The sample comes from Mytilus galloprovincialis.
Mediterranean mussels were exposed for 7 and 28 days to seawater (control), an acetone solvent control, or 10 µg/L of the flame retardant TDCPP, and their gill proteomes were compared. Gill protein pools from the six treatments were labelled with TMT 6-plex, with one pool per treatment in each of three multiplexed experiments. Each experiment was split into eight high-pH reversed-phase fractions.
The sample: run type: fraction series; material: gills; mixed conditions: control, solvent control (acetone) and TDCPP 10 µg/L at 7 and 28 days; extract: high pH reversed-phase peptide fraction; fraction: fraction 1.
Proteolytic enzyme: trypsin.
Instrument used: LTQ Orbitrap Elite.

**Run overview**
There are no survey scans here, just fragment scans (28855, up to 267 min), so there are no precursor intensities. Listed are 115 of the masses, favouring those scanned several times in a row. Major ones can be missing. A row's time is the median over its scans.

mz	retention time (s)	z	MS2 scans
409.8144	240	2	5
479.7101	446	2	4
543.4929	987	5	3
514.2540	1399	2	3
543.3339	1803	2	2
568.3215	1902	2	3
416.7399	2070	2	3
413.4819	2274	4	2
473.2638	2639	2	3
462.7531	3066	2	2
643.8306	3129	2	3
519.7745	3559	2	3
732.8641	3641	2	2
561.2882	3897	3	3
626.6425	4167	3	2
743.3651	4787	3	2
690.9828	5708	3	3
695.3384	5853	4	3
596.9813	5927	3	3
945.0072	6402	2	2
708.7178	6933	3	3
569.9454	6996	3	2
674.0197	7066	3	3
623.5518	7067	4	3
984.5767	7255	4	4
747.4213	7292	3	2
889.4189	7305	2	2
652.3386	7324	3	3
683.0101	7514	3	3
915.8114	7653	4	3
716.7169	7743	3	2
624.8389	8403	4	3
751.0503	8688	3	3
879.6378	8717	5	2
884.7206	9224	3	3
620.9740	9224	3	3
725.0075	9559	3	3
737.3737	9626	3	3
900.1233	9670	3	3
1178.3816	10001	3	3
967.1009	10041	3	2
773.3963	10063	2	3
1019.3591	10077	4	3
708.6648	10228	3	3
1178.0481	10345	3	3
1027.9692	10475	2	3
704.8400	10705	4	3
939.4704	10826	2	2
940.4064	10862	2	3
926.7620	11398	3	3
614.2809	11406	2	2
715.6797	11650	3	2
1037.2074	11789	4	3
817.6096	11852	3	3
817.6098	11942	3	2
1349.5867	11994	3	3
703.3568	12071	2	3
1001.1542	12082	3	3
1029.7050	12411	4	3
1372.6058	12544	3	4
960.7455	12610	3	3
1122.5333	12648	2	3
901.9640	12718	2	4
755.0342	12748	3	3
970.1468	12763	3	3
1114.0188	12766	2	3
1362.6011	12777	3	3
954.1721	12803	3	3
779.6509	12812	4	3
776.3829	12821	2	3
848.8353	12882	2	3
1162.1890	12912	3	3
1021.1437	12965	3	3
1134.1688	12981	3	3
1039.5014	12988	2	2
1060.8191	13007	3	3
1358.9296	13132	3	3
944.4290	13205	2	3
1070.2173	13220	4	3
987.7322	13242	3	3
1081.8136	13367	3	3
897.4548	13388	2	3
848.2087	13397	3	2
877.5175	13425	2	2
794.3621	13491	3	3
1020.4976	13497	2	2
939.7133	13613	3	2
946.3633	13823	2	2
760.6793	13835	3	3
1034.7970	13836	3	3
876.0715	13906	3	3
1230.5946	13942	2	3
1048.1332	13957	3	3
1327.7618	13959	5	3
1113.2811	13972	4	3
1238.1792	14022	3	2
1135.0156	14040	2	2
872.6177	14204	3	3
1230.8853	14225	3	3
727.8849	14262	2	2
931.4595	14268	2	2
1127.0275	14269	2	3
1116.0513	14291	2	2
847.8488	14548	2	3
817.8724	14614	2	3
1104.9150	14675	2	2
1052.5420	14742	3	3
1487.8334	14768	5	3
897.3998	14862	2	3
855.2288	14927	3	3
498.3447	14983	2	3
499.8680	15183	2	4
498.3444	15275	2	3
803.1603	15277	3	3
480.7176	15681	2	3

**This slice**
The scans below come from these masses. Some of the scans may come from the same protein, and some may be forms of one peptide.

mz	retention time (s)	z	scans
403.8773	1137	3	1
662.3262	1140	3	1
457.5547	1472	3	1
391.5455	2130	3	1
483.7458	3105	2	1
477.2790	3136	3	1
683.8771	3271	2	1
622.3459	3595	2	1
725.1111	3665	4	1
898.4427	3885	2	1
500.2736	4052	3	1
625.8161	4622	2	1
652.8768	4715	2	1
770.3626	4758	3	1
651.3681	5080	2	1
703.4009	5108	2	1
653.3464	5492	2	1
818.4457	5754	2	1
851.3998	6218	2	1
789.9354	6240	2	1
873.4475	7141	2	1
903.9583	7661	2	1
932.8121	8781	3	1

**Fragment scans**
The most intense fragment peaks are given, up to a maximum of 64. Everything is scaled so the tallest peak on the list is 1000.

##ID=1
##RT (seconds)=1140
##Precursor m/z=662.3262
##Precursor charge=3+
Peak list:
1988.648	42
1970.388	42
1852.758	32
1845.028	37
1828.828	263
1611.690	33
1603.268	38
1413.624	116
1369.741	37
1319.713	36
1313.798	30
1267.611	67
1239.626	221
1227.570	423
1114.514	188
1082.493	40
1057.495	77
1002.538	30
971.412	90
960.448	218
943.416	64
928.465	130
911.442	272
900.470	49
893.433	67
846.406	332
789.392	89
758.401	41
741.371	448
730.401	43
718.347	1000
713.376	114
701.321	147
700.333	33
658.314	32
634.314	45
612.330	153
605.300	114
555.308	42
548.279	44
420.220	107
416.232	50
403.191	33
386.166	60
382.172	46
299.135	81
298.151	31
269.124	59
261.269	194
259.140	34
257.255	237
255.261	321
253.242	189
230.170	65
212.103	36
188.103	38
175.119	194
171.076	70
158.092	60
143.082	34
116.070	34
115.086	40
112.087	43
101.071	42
Fragment assignments: 101.071: imm Q, 112.087: imm R-NH3, 143.082: int(P[Oxidation]G-CO), 158.092: y1-NH3, 171.076: int(P[Oxidation]G), 175.119: y1, 212.103: int(PN), 230.170: intact tag, 259.140: y2-NH3, 269.124: int(GPN), 299.135: int(P[Oxidation]GQ), 382.172: int(P[Oxidation]GPN), 386.166: int(P[Oxidation]GQS), 403.191: y4-NH3, 416.232: b2, 420.220: y4, 548.279: y5, 555.308: b3-NH3, 605.300: y6, 612.330: b4-NH3, 634.314: b11(2+), 700.333: y7-H2O, 701.321: y7-NH3, 718.347: y7, 730.401: a5, 741.371: b5-NH3, 758.401: b5, 789.392: y8, 846.406: y9, 900.470: a7, 911.442: b7-NH3, 928.465: b7, 943.416: y10-NH3, 960.448: y10, 1057.495: y11, 1114.514: y12, 1227.570: y13, 1239.626: a11, 1267.611: b11, 1413.624: y15
Putative peptide: [TMT6plex]-GERGEP[Oxidation]GPNGAP[Oxidation]GQSGTR
Probability correct: 90%
Source protein: Collagen, type II, alpha (MGAL_10B034337, A0A8B6FD83)

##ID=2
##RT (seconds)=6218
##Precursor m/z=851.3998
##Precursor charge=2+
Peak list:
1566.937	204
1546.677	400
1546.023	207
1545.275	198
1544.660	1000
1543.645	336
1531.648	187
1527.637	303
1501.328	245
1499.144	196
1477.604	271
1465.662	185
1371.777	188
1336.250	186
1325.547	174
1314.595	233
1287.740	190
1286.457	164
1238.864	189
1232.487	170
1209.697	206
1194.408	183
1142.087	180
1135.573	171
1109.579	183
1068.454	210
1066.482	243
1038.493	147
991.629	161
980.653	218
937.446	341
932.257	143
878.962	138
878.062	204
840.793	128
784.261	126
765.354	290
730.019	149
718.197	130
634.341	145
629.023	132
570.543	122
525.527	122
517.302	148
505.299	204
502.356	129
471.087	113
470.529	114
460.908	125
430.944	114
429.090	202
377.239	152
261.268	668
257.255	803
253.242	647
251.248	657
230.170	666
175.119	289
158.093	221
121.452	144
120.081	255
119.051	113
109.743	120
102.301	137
Fragment assignments: 120.081: imm F, 158.093: y1-NH3, 175.119: y1, 230.170: intact tag, 377.239: b1, 505.299: b2, 634.341: b3, 765.354: y6, 937.446: b6, 1038.493: a7, 1066.482: b7, 1068.454: y9, 1325.547: y11
Putative peptide: [TMT6plex]-FQETSDEFENAR
Probability correct: 99%
Source protein: Structural maintenance of chromosomes protein (MGAL_10B028162, A0A8B6FDQ4)

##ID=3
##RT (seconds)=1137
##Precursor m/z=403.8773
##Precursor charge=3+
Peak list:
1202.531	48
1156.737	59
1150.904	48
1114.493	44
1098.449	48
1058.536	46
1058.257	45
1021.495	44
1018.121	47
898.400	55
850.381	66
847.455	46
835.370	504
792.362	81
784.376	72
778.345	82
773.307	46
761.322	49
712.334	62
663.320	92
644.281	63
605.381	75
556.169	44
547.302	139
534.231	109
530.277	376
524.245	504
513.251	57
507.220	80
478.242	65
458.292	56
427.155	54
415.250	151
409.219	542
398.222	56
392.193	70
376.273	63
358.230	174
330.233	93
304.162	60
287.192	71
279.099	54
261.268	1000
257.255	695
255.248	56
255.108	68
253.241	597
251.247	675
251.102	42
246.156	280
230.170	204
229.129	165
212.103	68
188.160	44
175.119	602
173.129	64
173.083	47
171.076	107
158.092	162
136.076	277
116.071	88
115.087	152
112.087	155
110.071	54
Fragment assignments: 112.087: imm R-NH3, 136.076: imm Y, 158.092: y1-NH3, 175.119: y1, 229.129: y2-NH3, 230.170: intact tag, 246.156: y2, 251.102: int(DY-CO), 279.099: int(DY), 330.233: a1, 358.230: b1, 392.193: y3-NH3, 398.222: b2-NH3, 409.219: y3, 415.250: b2, 507.220: y4-NH3, 513.251: b3-NH3, 524.245: y4, 530.277: b3, 663.320: y5-NH3, 778.345: y6-NH3, 784.376: b5-NH3, 835.370: y7-NH3
Putative peptide: [TMT6plex]-QGDRDYAR
Probability correct: 99%
Source protein: Collagen, type VI, alpha (MGAL_10B022863, A0A8B6H779)

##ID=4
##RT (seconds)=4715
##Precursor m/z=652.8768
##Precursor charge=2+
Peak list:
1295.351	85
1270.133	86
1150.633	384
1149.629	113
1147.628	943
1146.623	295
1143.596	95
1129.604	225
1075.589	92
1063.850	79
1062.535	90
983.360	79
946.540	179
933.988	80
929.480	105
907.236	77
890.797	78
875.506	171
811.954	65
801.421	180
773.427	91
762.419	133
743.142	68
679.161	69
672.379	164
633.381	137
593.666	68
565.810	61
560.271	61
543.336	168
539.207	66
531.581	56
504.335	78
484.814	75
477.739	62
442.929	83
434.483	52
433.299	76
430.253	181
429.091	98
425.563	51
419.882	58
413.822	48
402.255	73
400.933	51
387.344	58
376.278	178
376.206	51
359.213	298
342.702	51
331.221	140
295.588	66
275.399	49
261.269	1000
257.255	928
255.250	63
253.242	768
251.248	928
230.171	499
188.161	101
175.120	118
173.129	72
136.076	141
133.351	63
Fragment assignments: 230.171: intact tag, 331.221: a1, 359.213: b1, 376.278: y1, 402.255: a2, 430.253: b2, 433.299: y2, 504.335: y3, 543.336: b3, 633.381: y4, 672.379: b4, 762.419: y5, 773.427: a5, 801.421: b5, 875.506: y6, 929.480: b7, 946.540: y7
Putative peptide: [TMT6plex]-EALEEAGK[TMT6plex]
Probability correct: 99%
Source protein: ATP-binding cassette, subfamily B (MDR/TAP), member 1 (MGAL_10B000800, A0A8B6DW57)

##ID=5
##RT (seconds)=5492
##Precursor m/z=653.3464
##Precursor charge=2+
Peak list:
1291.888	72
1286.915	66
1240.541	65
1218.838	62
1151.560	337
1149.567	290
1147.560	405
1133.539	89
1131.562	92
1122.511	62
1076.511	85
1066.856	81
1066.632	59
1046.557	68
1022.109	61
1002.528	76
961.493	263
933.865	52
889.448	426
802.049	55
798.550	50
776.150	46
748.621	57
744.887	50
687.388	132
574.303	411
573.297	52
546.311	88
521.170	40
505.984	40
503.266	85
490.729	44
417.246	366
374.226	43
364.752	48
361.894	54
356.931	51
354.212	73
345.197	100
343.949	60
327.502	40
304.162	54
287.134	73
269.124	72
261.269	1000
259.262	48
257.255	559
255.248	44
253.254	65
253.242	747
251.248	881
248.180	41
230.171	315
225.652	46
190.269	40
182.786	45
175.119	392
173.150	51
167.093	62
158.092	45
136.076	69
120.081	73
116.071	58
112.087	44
Fragment assignments: 112.087: imm R-NH3, 158.092: y1-NH3, 175.119: y1, 230.171: intact tag, 287.134: y2-NH3, 304.162: y2, 345.197: b1, 374.226: a2, 417.246: y3, 503.266: b3, 546.311: a4, 574.303: b4, 687.388: b5, 889.448: b7, 961.493: y9, 1002.528: b8
Putative peptide: [TMT6plex]-DGTAISDLER
Probability correct: 99%
Source protein: B box-type domain-containing protein (MGAL_10B058248, A0A8B6D5I8)

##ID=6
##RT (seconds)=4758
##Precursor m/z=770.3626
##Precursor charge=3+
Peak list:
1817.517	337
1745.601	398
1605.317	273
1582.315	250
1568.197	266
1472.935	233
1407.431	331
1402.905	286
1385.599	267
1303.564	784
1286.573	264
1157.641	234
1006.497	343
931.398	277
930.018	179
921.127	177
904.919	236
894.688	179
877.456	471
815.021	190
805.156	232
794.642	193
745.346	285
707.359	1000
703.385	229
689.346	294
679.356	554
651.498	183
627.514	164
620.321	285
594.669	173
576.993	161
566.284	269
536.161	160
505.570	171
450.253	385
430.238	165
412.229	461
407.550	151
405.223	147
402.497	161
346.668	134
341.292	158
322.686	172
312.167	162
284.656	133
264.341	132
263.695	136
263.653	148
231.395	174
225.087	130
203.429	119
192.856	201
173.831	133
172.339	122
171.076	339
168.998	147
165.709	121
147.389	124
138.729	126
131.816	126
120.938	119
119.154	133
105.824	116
Fragment assignments: 312.167: y3-NH3, 412.229: y4-H2O, 430.238: y4, 450.253: b2, 620.321: b4, 679.356: a5, 689.346: b5-H2O, 707.359: b5, 745.346: y7, 877.456: b7, 931.398: y9, 1006.497: b8, 1303.564: y13
Putative peptide: [TMT6plex]-GYP[Oxidation]GSIGEP[Oxidation]GTTGEEGETGPR
Probability correct: 40%
Source protein: Collagen, type II, alpha (MGAL_10B034337, A0A8B6FD83), if the peptide is right

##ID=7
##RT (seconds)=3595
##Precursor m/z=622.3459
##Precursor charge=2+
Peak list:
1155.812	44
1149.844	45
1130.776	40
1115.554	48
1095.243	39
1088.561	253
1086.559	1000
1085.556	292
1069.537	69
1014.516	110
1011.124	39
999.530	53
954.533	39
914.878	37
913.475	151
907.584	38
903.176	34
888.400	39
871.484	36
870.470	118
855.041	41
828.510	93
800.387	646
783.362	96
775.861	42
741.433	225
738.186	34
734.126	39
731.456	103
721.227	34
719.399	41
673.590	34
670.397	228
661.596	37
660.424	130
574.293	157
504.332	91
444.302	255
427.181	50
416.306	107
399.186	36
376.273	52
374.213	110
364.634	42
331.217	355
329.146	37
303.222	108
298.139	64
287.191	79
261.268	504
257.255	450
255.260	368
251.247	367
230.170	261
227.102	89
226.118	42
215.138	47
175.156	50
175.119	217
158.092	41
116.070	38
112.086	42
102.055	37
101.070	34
Fragment assignments: 101.070: imm Q, 102.055: imm E, 112.086: imm R-NH3, 158.092: y1-NH3, 175.119: y1, 230.170: intact tag, 298.139: int(PEA), 303.222: a1, 329.146: int(AEQ), 331.217: b1, 374.213: y3, 416.306: a2, 427.181: int(PEAE), 444.302: b2, 574.293: y5, 670.397: b4, 741.433: b5, 783.362: y7-NH3, 800.387: y7, 870.470: b6, 913.475: y8
Putative peptide: [TMT6plex]-TIPEAEQAR
Probability correct: 99%
Source protein: Collagen, type VI, alpha (MGAL_10B022863, A0A8B6H779)

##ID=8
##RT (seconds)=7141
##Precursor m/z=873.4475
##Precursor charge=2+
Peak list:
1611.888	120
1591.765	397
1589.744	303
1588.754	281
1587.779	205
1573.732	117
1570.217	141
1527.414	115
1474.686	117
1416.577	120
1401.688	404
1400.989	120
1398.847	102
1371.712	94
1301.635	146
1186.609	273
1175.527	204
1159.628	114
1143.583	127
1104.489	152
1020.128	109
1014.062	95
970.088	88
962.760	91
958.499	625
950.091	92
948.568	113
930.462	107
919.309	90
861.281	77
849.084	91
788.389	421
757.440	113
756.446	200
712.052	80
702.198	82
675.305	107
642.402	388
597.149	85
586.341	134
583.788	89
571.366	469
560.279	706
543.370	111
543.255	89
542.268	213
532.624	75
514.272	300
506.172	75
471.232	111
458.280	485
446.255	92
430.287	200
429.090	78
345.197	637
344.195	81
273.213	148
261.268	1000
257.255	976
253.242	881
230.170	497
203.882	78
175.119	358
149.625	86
Fragment assignments: 175.119: y1, 230.170: intact tag, 345.197: b1, 430.287: a2, 458.280: b2, 543.255: y5-NH3, 543.370: a3, 560.279: y5, 571.366: b3, 642.402: b4, 675.305: y6, 756.446: b5, 788.389: y7, 958.499: b7, 1104.489: y10, 1175.527: y11, 1186.609: b9, 1301.635: b10, 1401.688: y13
Putative peptide: [TMT6plex]-DLLANSDIDN[Deamidated]GNVR
Probability correct: 95%
Source protein: Collagen, type VI, alpha (MGAL_10B022863, A0A8B6H779)

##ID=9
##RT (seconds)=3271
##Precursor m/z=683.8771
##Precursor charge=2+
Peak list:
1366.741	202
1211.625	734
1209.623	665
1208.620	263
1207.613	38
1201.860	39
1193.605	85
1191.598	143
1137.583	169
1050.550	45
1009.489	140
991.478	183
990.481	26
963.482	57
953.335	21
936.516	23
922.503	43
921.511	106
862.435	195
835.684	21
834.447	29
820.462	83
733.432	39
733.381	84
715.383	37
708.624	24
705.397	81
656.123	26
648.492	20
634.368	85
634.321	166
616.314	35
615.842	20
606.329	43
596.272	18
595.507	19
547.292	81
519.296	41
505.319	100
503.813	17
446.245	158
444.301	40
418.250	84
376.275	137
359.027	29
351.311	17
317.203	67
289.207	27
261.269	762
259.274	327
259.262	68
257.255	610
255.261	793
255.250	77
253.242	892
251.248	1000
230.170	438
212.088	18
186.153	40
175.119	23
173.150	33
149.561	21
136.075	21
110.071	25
Fragment assignments: 230.170: intact tag, 289.207: a1, 317.203: b1, 376.275: y1, 418.250: a2, 446.245: b2, 505.319: y2, 519.296: a3, 547.292: b3, 606.329: a4, 616.314: b4-H2O, 634.321: b4, 634.368: y3, 715.383: b5-H2O, 733.432: y4, 820.462: y5, 834.447: a6, 862.435: b6, 921.511: y6, 963.482: a7, 991.478: b7, 1050.550: y7, 1366.741: prec
Putative peptide: [TMT6plex]-SETSVEEK[TMT6plex]
Probability correct: 99%
Source protein: Peroxin-19 (MGAL_10B046529, A0A8B6H8H9)

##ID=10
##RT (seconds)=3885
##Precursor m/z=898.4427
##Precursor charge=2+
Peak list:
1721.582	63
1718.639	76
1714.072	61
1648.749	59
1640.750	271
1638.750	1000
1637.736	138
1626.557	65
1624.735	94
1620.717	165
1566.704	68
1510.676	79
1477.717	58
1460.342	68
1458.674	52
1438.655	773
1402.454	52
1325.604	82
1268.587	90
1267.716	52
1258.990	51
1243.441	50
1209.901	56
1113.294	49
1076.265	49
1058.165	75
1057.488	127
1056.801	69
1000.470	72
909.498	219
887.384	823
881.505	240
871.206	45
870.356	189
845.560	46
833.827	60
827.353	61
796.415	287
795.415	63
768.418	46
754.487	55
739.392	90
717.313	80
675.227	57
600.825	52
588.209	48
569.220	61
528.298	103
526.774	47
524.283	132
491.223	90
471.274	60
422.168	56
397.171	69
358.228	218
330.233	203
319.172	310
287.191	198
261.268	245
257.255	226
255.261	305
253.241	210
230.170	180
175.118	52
Fragment assignments: 175.118: y1, 230.170: intact tag, 287.191: b1, 319.172: y3, 330.233: a2, 358.228: b2, 397.171: int(P[Oxidation]GPE), 471.274: b3, 491.223: y5, 528.298: b4, 569.220: int(P[Oxidation]GPEGD), 717.313: y7, 739.392: b6, 768.418: a7, 796.415: b7, 870.356: y9-NH3, 881.505: a8, 887.384: y9, 909.498: b8, 1000.470: y10, 1057.488: y11, 1268.587: y13, 1325.604: y14, 1438.655: y15, 1477.717: b14
Putative peptide: [TMT6plex]-GAP[Oxidation]GPNGIP[Oxidation]GPEGDSGR
Probability correct: 75%
Source protein: Collagen, type II, alpha (MGAL_10B034337, A0A8B6FD83), if the peptide is right

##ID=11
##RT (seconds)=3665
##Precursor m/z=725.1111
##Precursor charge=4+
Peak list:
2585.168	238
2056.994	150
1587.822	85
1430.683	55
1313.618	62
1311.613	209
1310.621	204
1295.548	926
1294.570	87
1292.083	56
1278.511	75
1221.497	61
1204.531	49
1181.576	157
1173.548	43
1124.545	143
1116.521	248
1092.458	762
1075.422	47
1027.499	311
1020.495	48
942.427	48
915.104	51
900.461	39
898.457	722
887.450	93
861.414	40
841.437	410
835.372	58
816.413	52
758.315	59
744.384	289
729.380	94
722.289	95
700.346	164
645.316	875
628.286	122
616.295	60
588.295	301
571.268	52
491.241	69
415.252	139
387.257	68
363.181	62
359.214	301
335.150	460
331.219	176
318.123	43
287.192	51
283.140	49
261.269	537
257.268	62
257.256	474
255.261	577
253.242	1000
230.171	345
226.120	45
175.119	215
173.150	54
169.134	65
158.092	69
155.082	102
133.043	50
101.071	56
Fragment assignments: nothing assigned
Putative peptide: no confident match

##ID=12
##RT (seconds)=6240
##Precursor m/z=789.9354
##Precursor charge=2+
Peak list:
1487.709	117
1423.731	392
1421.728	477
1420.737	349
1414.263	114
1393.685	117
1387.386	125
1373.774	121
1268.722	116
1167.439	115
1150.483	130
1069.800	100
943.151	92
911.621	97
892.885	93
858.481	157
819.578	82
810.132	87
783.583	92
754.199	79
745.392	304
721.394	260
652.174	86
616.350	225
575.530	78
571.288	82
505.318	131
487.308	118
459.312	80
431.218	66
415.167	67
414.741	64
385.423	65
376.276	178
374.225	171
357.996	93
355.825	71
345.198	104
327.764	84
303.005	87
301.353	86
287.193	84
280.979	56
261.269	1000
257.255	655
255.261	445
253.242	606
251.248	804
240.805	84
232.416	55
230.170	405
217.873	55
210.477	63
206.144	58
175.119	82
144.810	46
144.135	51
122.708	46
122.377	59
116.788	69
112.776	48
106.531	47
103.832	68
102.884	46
Fragment assignments: 230.170: intact tag, 287.193: b1, 374.225: b2, 376.276: y1, 459.312: a3, 487.308: b3, 505.318: y2, 616.350: b4, 721.394: y4, 745.392: b5, 858.481: b6
Putative peptide: [TMT6plex]-GSIEEISEEK[TMT6plex]
Probability correct: 99%
Source protein: DNA topoisomerase 2 (MGAL_10B066694, A0A8B6FY98)

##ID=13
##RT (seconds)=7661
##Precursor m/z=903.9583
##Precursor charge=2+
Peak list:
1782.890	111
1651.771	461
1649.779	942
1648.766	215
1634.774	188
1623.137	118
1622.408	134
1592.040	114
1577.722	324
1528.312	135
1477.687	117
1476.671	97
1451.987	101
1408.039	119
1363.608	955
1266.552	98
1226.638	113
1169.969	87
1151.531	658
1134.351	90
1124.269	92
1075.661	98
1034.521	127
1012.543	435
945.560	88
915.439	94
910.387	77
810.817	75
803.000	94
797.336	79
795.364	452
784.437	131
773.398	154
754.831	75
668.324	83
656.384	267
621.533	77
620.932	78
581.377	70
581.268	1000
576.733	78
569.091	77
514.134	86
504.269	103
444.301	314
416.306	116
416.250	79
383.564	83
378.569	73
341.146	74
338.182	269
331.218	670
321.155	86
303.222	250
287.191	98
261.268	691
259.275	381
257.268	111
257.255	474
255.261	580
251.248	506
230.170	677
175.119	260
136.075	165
Fragment assignments: 136.075: imm Y, 175.119: y1, 230.170: intact tag, 303.222: a1, 321.155: y2-NH3, 331.218: b1, 338.182: y2, 341.146: int(PDQ), 416.306: a2, 444.301: b2, 581.268: y5, 656.384: b4, 668.324: int(PDQLDV), 784.437: b5, 795.364: y7, 910.387: y8, 1012.543: b7, 1151.531: y10, 1226.638: b9, 1266.552: y11, 1363.608: y12
Putative peptide: [TMT6plex]-TLPDQLDVDGGEYR
Probability correct: 99%
Source protein: Collagen, type VI, alpha (MGAL_10B022863, A0A8B6H779)

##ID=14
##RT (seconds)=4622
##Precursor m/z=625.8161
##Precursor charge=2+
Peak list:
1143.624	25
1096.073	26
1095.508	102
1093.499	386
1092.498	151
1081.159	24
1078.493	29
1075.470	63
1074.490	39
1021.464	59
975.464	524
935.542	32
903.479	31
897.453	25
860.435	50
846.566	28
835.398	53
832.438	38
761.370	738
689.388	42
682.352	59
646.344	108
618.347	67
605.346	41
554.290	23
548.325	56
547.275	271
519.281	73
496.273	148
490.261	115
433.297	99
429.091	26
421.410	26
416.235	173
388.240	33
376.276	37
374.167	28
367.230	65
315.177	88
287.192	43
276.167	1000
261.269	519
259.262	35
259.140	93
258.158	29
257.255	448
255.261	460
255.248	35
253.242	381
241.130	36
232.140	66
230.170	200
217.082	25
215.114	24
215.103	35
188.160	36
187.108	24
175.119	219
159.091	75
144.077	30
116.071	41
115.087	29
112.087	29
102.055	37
Fragment assignments: 102.055: imm E, 112.087: imm R-NH3, 175.119: y1, 187.108: int(VD-CO), 215.103: int(VD), 217.082: int(DT), 230.170: intact tag, 258.158: y2-H2O, 259.140: y2-NH3, 276.167: y2, 287.192: b1, 374.167: y3-NH3, 388.240: a2, 416.235: b2, 490.261: y4, 519.281: a3, 547.275: b3, 618.347: a4, 646.344: b4, 761.370: b5, 832.438: a6, 835.398: y7, 860.435: b6, 975.464: b7
Putative peptide: [TMT6plex]-GEMVDVDTR
Probability correct: 99%
Source protein: Collagen, type VI, alpha (MGAL_10B022863, A0A8B6H779)

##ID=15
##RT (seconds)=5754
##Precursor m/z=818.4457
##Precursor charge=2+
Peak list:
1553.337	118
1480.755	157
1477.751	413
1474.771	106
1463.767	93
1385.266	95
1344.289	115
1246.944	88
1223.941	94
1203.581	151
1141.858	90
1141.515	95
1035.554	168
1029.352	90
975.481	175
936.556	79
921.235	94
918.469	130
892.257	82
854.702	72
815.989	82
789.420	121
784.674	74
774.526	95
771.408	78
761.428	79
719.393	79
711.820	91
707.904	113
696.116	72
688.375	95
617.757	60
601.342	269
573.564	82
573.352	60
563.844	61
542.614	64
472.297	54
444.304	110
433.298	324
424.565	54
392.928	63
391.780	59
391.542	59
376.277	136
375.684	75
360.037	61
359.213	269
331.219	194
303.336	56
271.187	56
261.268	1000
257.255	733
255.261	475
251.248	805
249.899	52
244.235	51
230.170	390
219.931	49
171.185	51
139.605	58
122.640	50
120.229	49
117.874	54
Fragment assignments: 230.170: intact tag, 331.219: a1, 359.213: b1, 376.277: y1, 433.298: y2, 444.304: a2, 472.297: b2, 601.342: b3, 688.375: b4, 761.428: a5, 771.408: b5-H2O, 789.420: b5, 918.469: b6, 975.481: b7, 1035.554: y8
Putative peptide: [TMT6plex]-EIESTEGIDGK[TMT6plex]
Probability correct: 99%
Source protein: Signal recognition particle subunit SRP68 (MGAL_10B033792, A0A8B6H4W1)

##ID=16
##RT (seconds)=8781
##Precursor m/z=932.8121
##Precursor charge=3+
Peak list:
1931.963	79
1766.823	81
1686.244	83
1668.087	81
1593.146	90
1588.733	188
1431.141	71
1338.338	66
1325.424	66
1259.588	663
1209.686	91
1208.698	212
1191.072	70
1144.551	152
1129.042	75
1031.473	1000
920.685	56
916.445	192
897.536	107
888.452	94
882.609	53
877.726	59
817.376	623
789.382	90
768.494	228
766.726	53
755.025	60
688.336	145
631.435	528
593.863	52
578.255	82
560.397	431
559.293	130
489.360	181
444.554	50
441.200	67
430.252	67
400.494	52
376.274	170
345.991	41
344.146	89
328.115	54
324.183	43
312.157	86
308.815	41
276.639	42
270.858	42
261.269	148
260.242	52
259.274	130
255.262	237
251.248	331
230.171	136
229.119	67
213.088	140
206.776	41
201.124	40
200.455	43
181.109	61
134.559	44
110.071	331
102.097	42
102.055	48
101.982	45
Fragment assignments: 102.055: imm E, 110.071: imm H, 201.124: int(EV-CO), 213.088: int(DP), 229.119: int(EV), 230.171: intact tag, 312.157: int(PDV), 328.115: int(DPD), 344.146: int(EVD), 376.274: y1, 430.252: b2, 441.200: int(PDVE), 489.360: y2, 559.293: b3, 560.397: y3, 578.255: int(PDVEH), 631.435: y4, 688.336: b4, 768.494: y5, 789.382: a5, 817.376: b5, 888.452: a6, 897.536: y6, 916.445: b6, 1031.473: b7, 1144.551: b8, 1259.588: b9, 1588.733: b12
Putative peptide: [TMT6plex]-AEEEEVDIDLTDPDVEHAAIK[TMT6plex]
Probability correct: 99%
Source protein: Peroxin-19 (MGAL_10B046529, A0A8B6H8H9)

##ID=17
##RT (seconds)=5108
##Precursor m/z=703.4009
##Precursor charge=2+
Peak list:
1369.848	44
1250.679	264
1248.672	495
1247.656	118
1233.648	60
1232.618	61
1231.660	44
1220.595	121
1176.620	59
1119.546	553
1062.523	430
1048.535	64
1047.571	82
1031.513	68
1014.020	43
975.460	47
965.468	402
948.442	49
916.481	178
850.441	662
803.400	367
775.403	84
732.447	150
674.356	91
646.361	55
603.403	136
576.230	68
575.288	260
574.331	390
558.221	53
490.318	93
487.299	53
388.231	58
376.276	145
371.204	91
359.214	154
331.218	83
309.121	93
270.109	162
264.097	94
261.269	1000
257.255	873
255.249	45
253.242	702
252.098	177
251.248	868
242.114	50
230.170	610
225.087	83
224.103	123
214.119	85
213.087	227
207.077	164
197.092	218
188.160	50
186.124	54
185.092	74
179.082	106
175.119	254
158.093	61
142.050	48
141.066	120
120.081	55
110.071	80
Fragment assignments: 230.170: intact tag, 331.218: a1, 359.214: b1, 376.276: y1, 490.318: y2, 575.288: b3, 603.403: y3, 646.361: a4, 674.356: b4, 732.447: y4, 775.403: a5, 803.400: b5, 916.481: b6
Putative peptide: [TMT6plex]-ESEVELNK[TMT6plex]
Probability correct: 90%
Source protein: Structural maintenance of chromosomes protein (MGAL_10B028162, A0A8B6FDQ4)

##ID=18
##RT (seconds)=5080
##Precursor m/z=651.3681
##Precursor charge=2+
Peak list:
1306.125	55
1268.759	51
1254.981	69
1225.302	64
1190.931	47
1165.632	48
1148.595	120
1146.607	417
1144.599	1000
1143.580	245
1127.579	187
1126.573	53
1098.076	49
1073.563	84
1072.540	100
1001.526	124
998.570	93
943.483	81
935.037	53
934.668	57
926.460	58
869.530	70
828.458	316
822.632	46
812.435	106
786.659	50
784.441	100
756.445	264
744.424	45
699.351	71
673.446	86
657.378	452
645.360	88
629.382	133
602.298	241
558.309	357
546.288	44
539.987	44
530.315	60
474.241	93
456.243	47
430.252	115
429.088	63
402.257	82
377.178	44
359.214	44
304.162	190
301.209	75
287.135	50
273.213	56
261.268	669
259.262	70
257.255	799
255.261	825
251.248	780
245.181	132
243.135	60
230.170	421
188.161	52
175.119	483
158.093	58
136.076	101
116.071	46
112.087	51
Fragment assignments: 112.087: imm R-NH3, 158.093: y1-NH3, 175.119: y1, 230.170: intact tag, 273.213: a1, 287.135: y2-NH3, 301.209: b1, 304.162: y2, 402.257: a2, 430.252: b2, 456.243: int(EQVV), 530.315: a3, 546.288: y4, 558.309: b3, 629.382: a4, 645.360: y5, 657.378: b4, 744.424: y6, 756.445: b5, 869.530: b6, 998.570: b7, 1001.526: y8
Putative peptide: [TMT6plex]-AEQVVLEER
Probability correct: 99%
Source protein: Hemicentin (MGAL_10B039176, A0A8B6HCL2)

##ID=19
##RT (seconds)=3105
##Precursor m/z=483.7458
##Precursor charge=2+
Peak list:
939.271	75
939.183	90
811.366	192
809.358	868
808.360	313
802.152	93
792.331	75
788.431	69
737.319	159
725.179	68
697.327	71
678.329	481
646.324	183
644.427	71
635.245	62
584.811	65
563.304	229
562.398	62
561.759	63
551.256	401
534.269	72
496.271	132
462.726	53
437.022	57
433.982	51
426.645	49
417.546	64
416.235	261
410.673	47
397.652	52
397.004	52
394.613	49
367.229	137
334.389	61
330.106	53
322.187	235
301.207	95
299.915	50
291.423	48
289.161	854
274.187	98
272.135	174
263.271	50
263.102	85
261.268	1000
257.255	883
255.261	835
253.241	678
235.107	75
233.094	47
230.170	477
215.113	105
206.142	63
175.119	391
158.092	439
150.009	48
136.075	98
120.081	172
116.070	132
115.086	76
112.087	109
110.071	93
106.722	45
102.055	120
Fragment assignments: 112.087: imm R-NH3, 120.081: imm F, 158.092: y1-NH3, 175.119: y1, 215.113: y2-NH3, 230.170: intact tag, 272.135: y3-NH3, 289.161: y3, 301.207: b1, 416.235: b2, 551.256: y5, 563.304: b3, 678.329: b4
Putative peptide: [TMT6plex]-ADFDGGR
Probability correct: 80%
Source protein: Collagen, type VI, alpha (MGAL_10B022863, A0A8B6H779), if the peptide is right

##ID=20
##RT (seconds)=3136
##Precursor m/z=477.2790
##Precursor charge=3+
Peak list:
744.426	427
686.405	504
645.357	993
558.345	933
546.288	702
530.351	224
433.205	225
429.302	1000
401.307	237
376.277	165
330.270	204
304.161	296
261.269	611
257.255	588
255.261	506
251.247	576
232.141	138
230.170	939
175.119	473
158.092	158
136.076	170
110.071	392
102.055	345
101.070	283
Against scan 18, this peptide measures about 128.09 Da heavier. Recurring here: that scan's y1, y2, y4, y5 and y6. Shifted by that mass: scan 18's b1 to 429.302 (b2 here), b2 to 558.345 (b3 here), b3 to 686.405 (b4 here).
Fragment assignments: 101.070: imm Q, 102.055: imm E, 158.092: y1-NH3, 175.119: y1, 230.170: intact tag, 304.161: y2, 330.270: a1, 401.307: a2, 429.302: b2, 433.205: y3, 530.351: a3, 546.288: y4, 558.345: b3, 645.357: y5, 686.405: b4, 744.426: y6
Putative peptide: K[TMT6plex]AEQVVLEER
Probability correct: 95%
Source protein: Hemicentin (MGAL_10B039176, A0A8B6HCL2)

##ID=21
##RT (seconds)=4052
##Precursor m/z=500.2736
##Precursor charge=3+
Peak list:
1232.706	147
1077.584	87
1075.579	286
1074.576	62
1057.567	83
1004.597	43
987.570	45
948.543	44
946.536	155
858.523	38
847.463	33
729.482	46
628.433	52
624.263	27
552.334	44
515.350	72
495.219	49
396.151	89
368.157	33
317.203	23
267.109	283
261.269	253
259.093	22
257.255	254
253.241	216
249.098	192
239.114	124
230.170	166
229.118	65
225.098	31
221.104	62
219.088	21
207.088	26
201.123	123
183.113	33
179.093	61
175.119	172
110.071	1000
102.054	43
Fragment assignments: 102.054: a1, 110.071: imm H, 175.119: y1, 201.123: int(EV-CO), 229.118: int(EV), 230.170: intact tag, 239.114: a2, 249.098: b2-H2O, 259.093: int(EE), 267.109: b2, 368.157: a3, 396.151: b3, 495.219: b4, 515.350: y2-NH3, 552.334: y7(2+), 624.263: b5, 628.433: y3-NH3, 729.482: y4-NH3, 858.523: y5-NH3, 987.570: y6-NH3, 1004.597: y6, 1232.706: y8
Putative peptide: [Acetyl]-SHEVEETLK[TMT6plex]R
Probability correct: 99%
Source protein: Roadblock/LAMTOR2 domain-containing protein (AM593_09118, A0A3L5TS79)

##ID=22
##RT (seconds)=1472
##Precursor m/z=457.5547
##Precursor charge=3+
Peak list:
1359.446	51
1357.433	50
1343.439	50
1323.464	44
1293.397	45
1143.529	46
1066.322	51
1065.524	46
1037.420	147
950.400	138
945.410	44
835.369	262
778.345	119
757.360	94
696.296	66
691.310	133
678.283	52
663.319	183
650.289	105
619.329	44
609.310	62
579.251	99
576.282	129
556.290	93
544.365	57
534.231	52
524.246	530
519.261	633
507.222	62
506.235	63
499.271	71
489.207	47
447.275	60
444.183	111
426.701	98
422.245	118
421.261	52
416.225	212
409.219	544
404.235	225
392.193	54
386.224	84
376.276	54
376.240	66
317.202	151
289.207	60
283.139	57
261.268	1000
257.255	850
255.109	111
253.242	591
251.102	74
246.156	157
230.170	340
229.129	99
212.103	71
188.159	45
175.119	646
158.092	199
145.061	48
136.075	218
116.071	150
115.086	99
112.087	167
Fragment assignments: 112.087: imm R-NH3, 136.075: imm Y, 158.092: y1-NH3, 175.119: y1, 229.129: y2-NH3, 230.170: intact tag, 246.156: y2, 289.207: a1, 317.202: b1, 376.240: a2, 386.224: b2-H2O, 392.193: y3-NH3, 404.235: b2, 409.219: y3, 426.701: y7(2+), 444.183: int(N[Deamidated]GDR), 506.235: y4-H2O, 507.222: y4-NH3, 519.261: b3, 524.246: y4, 576.282: b4, 663.319: y5-NH3, 691.310: b5, 778.345: y6-NH3, 835.369: y7-NH3, 945.410: b7-NH3, 950.400: y8-NH3, 1037.420: y9-NH3
Putative peptide: [TMT6plex]-SSN[Deamidated]GDRDYAR
Probability correct: 99%
Source protein: Collagen, type VI, alpha (MGAL_10B022863, A0A8B6H779)

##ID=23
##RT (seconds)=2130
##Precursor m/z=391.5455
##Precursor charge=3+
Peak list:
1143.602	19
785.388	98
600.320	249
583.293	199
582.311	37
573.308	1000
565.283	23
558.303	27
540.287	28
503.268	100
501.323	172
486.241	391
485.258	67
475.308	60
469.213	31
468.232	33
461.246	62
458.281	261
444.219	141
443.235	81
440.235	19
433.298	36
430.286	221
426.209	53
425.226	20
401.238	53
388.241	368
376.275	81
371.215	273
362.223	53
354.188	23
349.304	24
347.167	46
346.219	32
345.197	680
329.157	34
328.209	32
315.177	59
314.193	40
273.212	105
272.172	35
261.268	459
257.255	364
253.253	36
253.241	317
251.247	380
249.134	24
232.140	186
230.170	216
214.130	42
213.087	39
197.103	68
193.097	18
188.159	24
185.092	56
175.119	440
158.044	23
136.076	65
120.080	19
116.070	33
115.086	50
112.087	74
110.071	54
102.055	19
Fragment assignments: 112.087: imm R-NH3, 175.119: y1, 185.092: int(DP-CO), 213.087: int(DP), 214.130: int(GR), 230.170: intact tag, 314.193: y2-NH3, 329.157: int(DGR), 345.197: b1, 371.215: y3-NH3, 388.241: y3, 426.209: int(PDGR), 430.286: a2, 458.281: b2, 485.258: y4-H2O, 486.241: y4-NH3, 503.268: y4, 573.308: b3, 582.311: y5-H2O, 583.293: y5-NH3, 600.320: y5, 785.388: b5
Putative peptide: [TMT6plex]-DIDPDGRR
Probability correct: 99%
Source protein: dynamin GTPase (MGAL_10B014411, A0A8B6E6Z9)

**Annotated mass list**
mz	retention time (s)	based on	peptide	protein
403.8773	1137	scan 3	[TMT6plex]-QGDRDYAR	Collagen, type VI, alpha (A0A8B6H779)
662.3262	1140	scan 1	[TMT6plex]-GERGEP[Oxidation]GPNGAP[Oxidation]GQSGTR	Collagen, type II, alpha (A0A8B6FD83)
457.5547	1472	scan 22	[TMT6plex]-SSN[Deamidated]GDRDYAR	Collagen, type VI, alpha (A0A8B6H779)
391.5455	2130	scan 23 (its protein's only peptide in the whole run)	[TMT6plex]-DIDPDGRR	dynamin GTPase (A0A8B6E6Z9) (rests on one peptide)
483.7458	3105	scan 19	[TMT6plex]-ADFDGGR (uncertain)	Collagen, type VI, alpha (A0A8B6H779), if the peptide is right
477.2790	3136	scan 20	K[TMT6plex]AEQVVLEER	Hemicentin (A0A8B6HCL2)
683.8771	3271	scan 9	[TMT6plex]-SETSVEEK[TMT6plex]	Peroxin-19 (A0A8B6H8H9)
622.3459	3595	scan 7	[TMT6plex]-TIPEAEQAR	Collagen, type VI, alpha (A0A8B6H779)
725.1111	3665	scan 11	no label	-
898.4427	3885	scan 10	[TMT6plex]-GAP[Oxidation]GPNGIP[Oxidation]GPEGDSGR (uncertain)	Collagen, type II, alpha (A0A8B6FD83), if the peptide is right
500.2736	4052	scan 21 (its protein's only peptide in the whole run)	[Acetyl]-SHEVEETLK[TMT6plex]R	Roadblock/LAMTOR2 domain-containing protein (A0A3L5TS79) (rests on one peptide)
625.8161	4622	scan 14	[TMT6plex]-GEMVDVDTR	Collagen, type VI, alpha (A0A8B6H779)
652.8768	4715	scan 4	[TMT6plex]-EALEEAGK[TMT6plex]	ATP-binding cassette, subfamily B (MDR/TAP), member 1 (A0A8B6DW57)
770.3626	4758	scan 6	[TMT6plex]-GYP[Oxidation]GSIGEP[Oxidation]GTTGEEGETGPR (only a guess)	Collagen, type II, alpha (A0A8B6FD83), if the peptide is right
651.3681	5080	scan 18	[TMT6plex]-AEQVVLEER	Hemicentin (A0A8B6HCL2)
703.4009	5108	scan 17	[TMT6plex]-ESEVELNK[TMT6plex]	Structural maintenance of chromosomes protein (A0A8B6FDQ4)
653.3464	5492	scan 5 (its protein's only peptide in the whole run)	[TMT6plex]-DGTAISDLER	B box-type domain-containing protein (A0A8B6D5I8) (rests on one peptide)
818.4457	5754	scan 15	[TMT6plex]-EIESTEGIDGK[TMT6plex]	Signal recognition particle subunit SRP68 (A0A8B6H4W1)
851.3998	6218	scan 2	[TMT6plex]-FQETSDEFENAR	Structural maintenance of chromosomes protein (A0A8B6FDQ4)
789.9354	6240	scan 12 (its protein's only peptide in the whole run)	[TMT6plex]-GSIEEISEEK[TMT6plex]	DNA topoisomerase 2 (A0A8B6FY98) (rests on one peptide)
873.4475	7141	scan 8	[TMT6plex]-DLLANSDIDN[Deamidated]GNVR	Collagen, type VI, alpha (A0A8B6H779)
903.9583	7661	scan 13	[TMT6plex]-TLPDQLDVDGGEYR	Collagen, type VI, alpha (A0A8B6H779)
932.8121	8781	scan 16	[TMT6plex]-AEEEEVDIDLTDPDVEHAAIK[TMT6plex]	Peroxin-19 (A0A8B6H8H9)

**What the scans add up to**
- Scans 2 and 17: 2 peptides of Structural maintenance of chromosomes protein (MGAL_10B028162, A0A8B6FDQ4). These scans cover residues 288-295 and 1048-1059 of its 1248 residues.
- Scans 3, 7, 8, 13, 14 and 22: 6 peptides of Collagen, type VI, alpha (MGAL_10B022863, A0A8B6H779). These scans cover residues 2787-2794, 3028-3036, 3222-3230, 4434-4447, 4722-4735 and 5232-5241 of its 6443 residues. Scan 19 may belong here too.
- Scans 9 and 16: 2 peptides of Peroxin-19 (MGAL_10B046529, A0A8B6H8H9). These scans cover residues 145-165 and 463-470 of its 797 residues.
- Scans 18 and 20: 2 peptides of Hemicentin (MGAL_10B039176, A0A8B6HCL2). These scans cover residues 4237-4246 of its 4279 residues.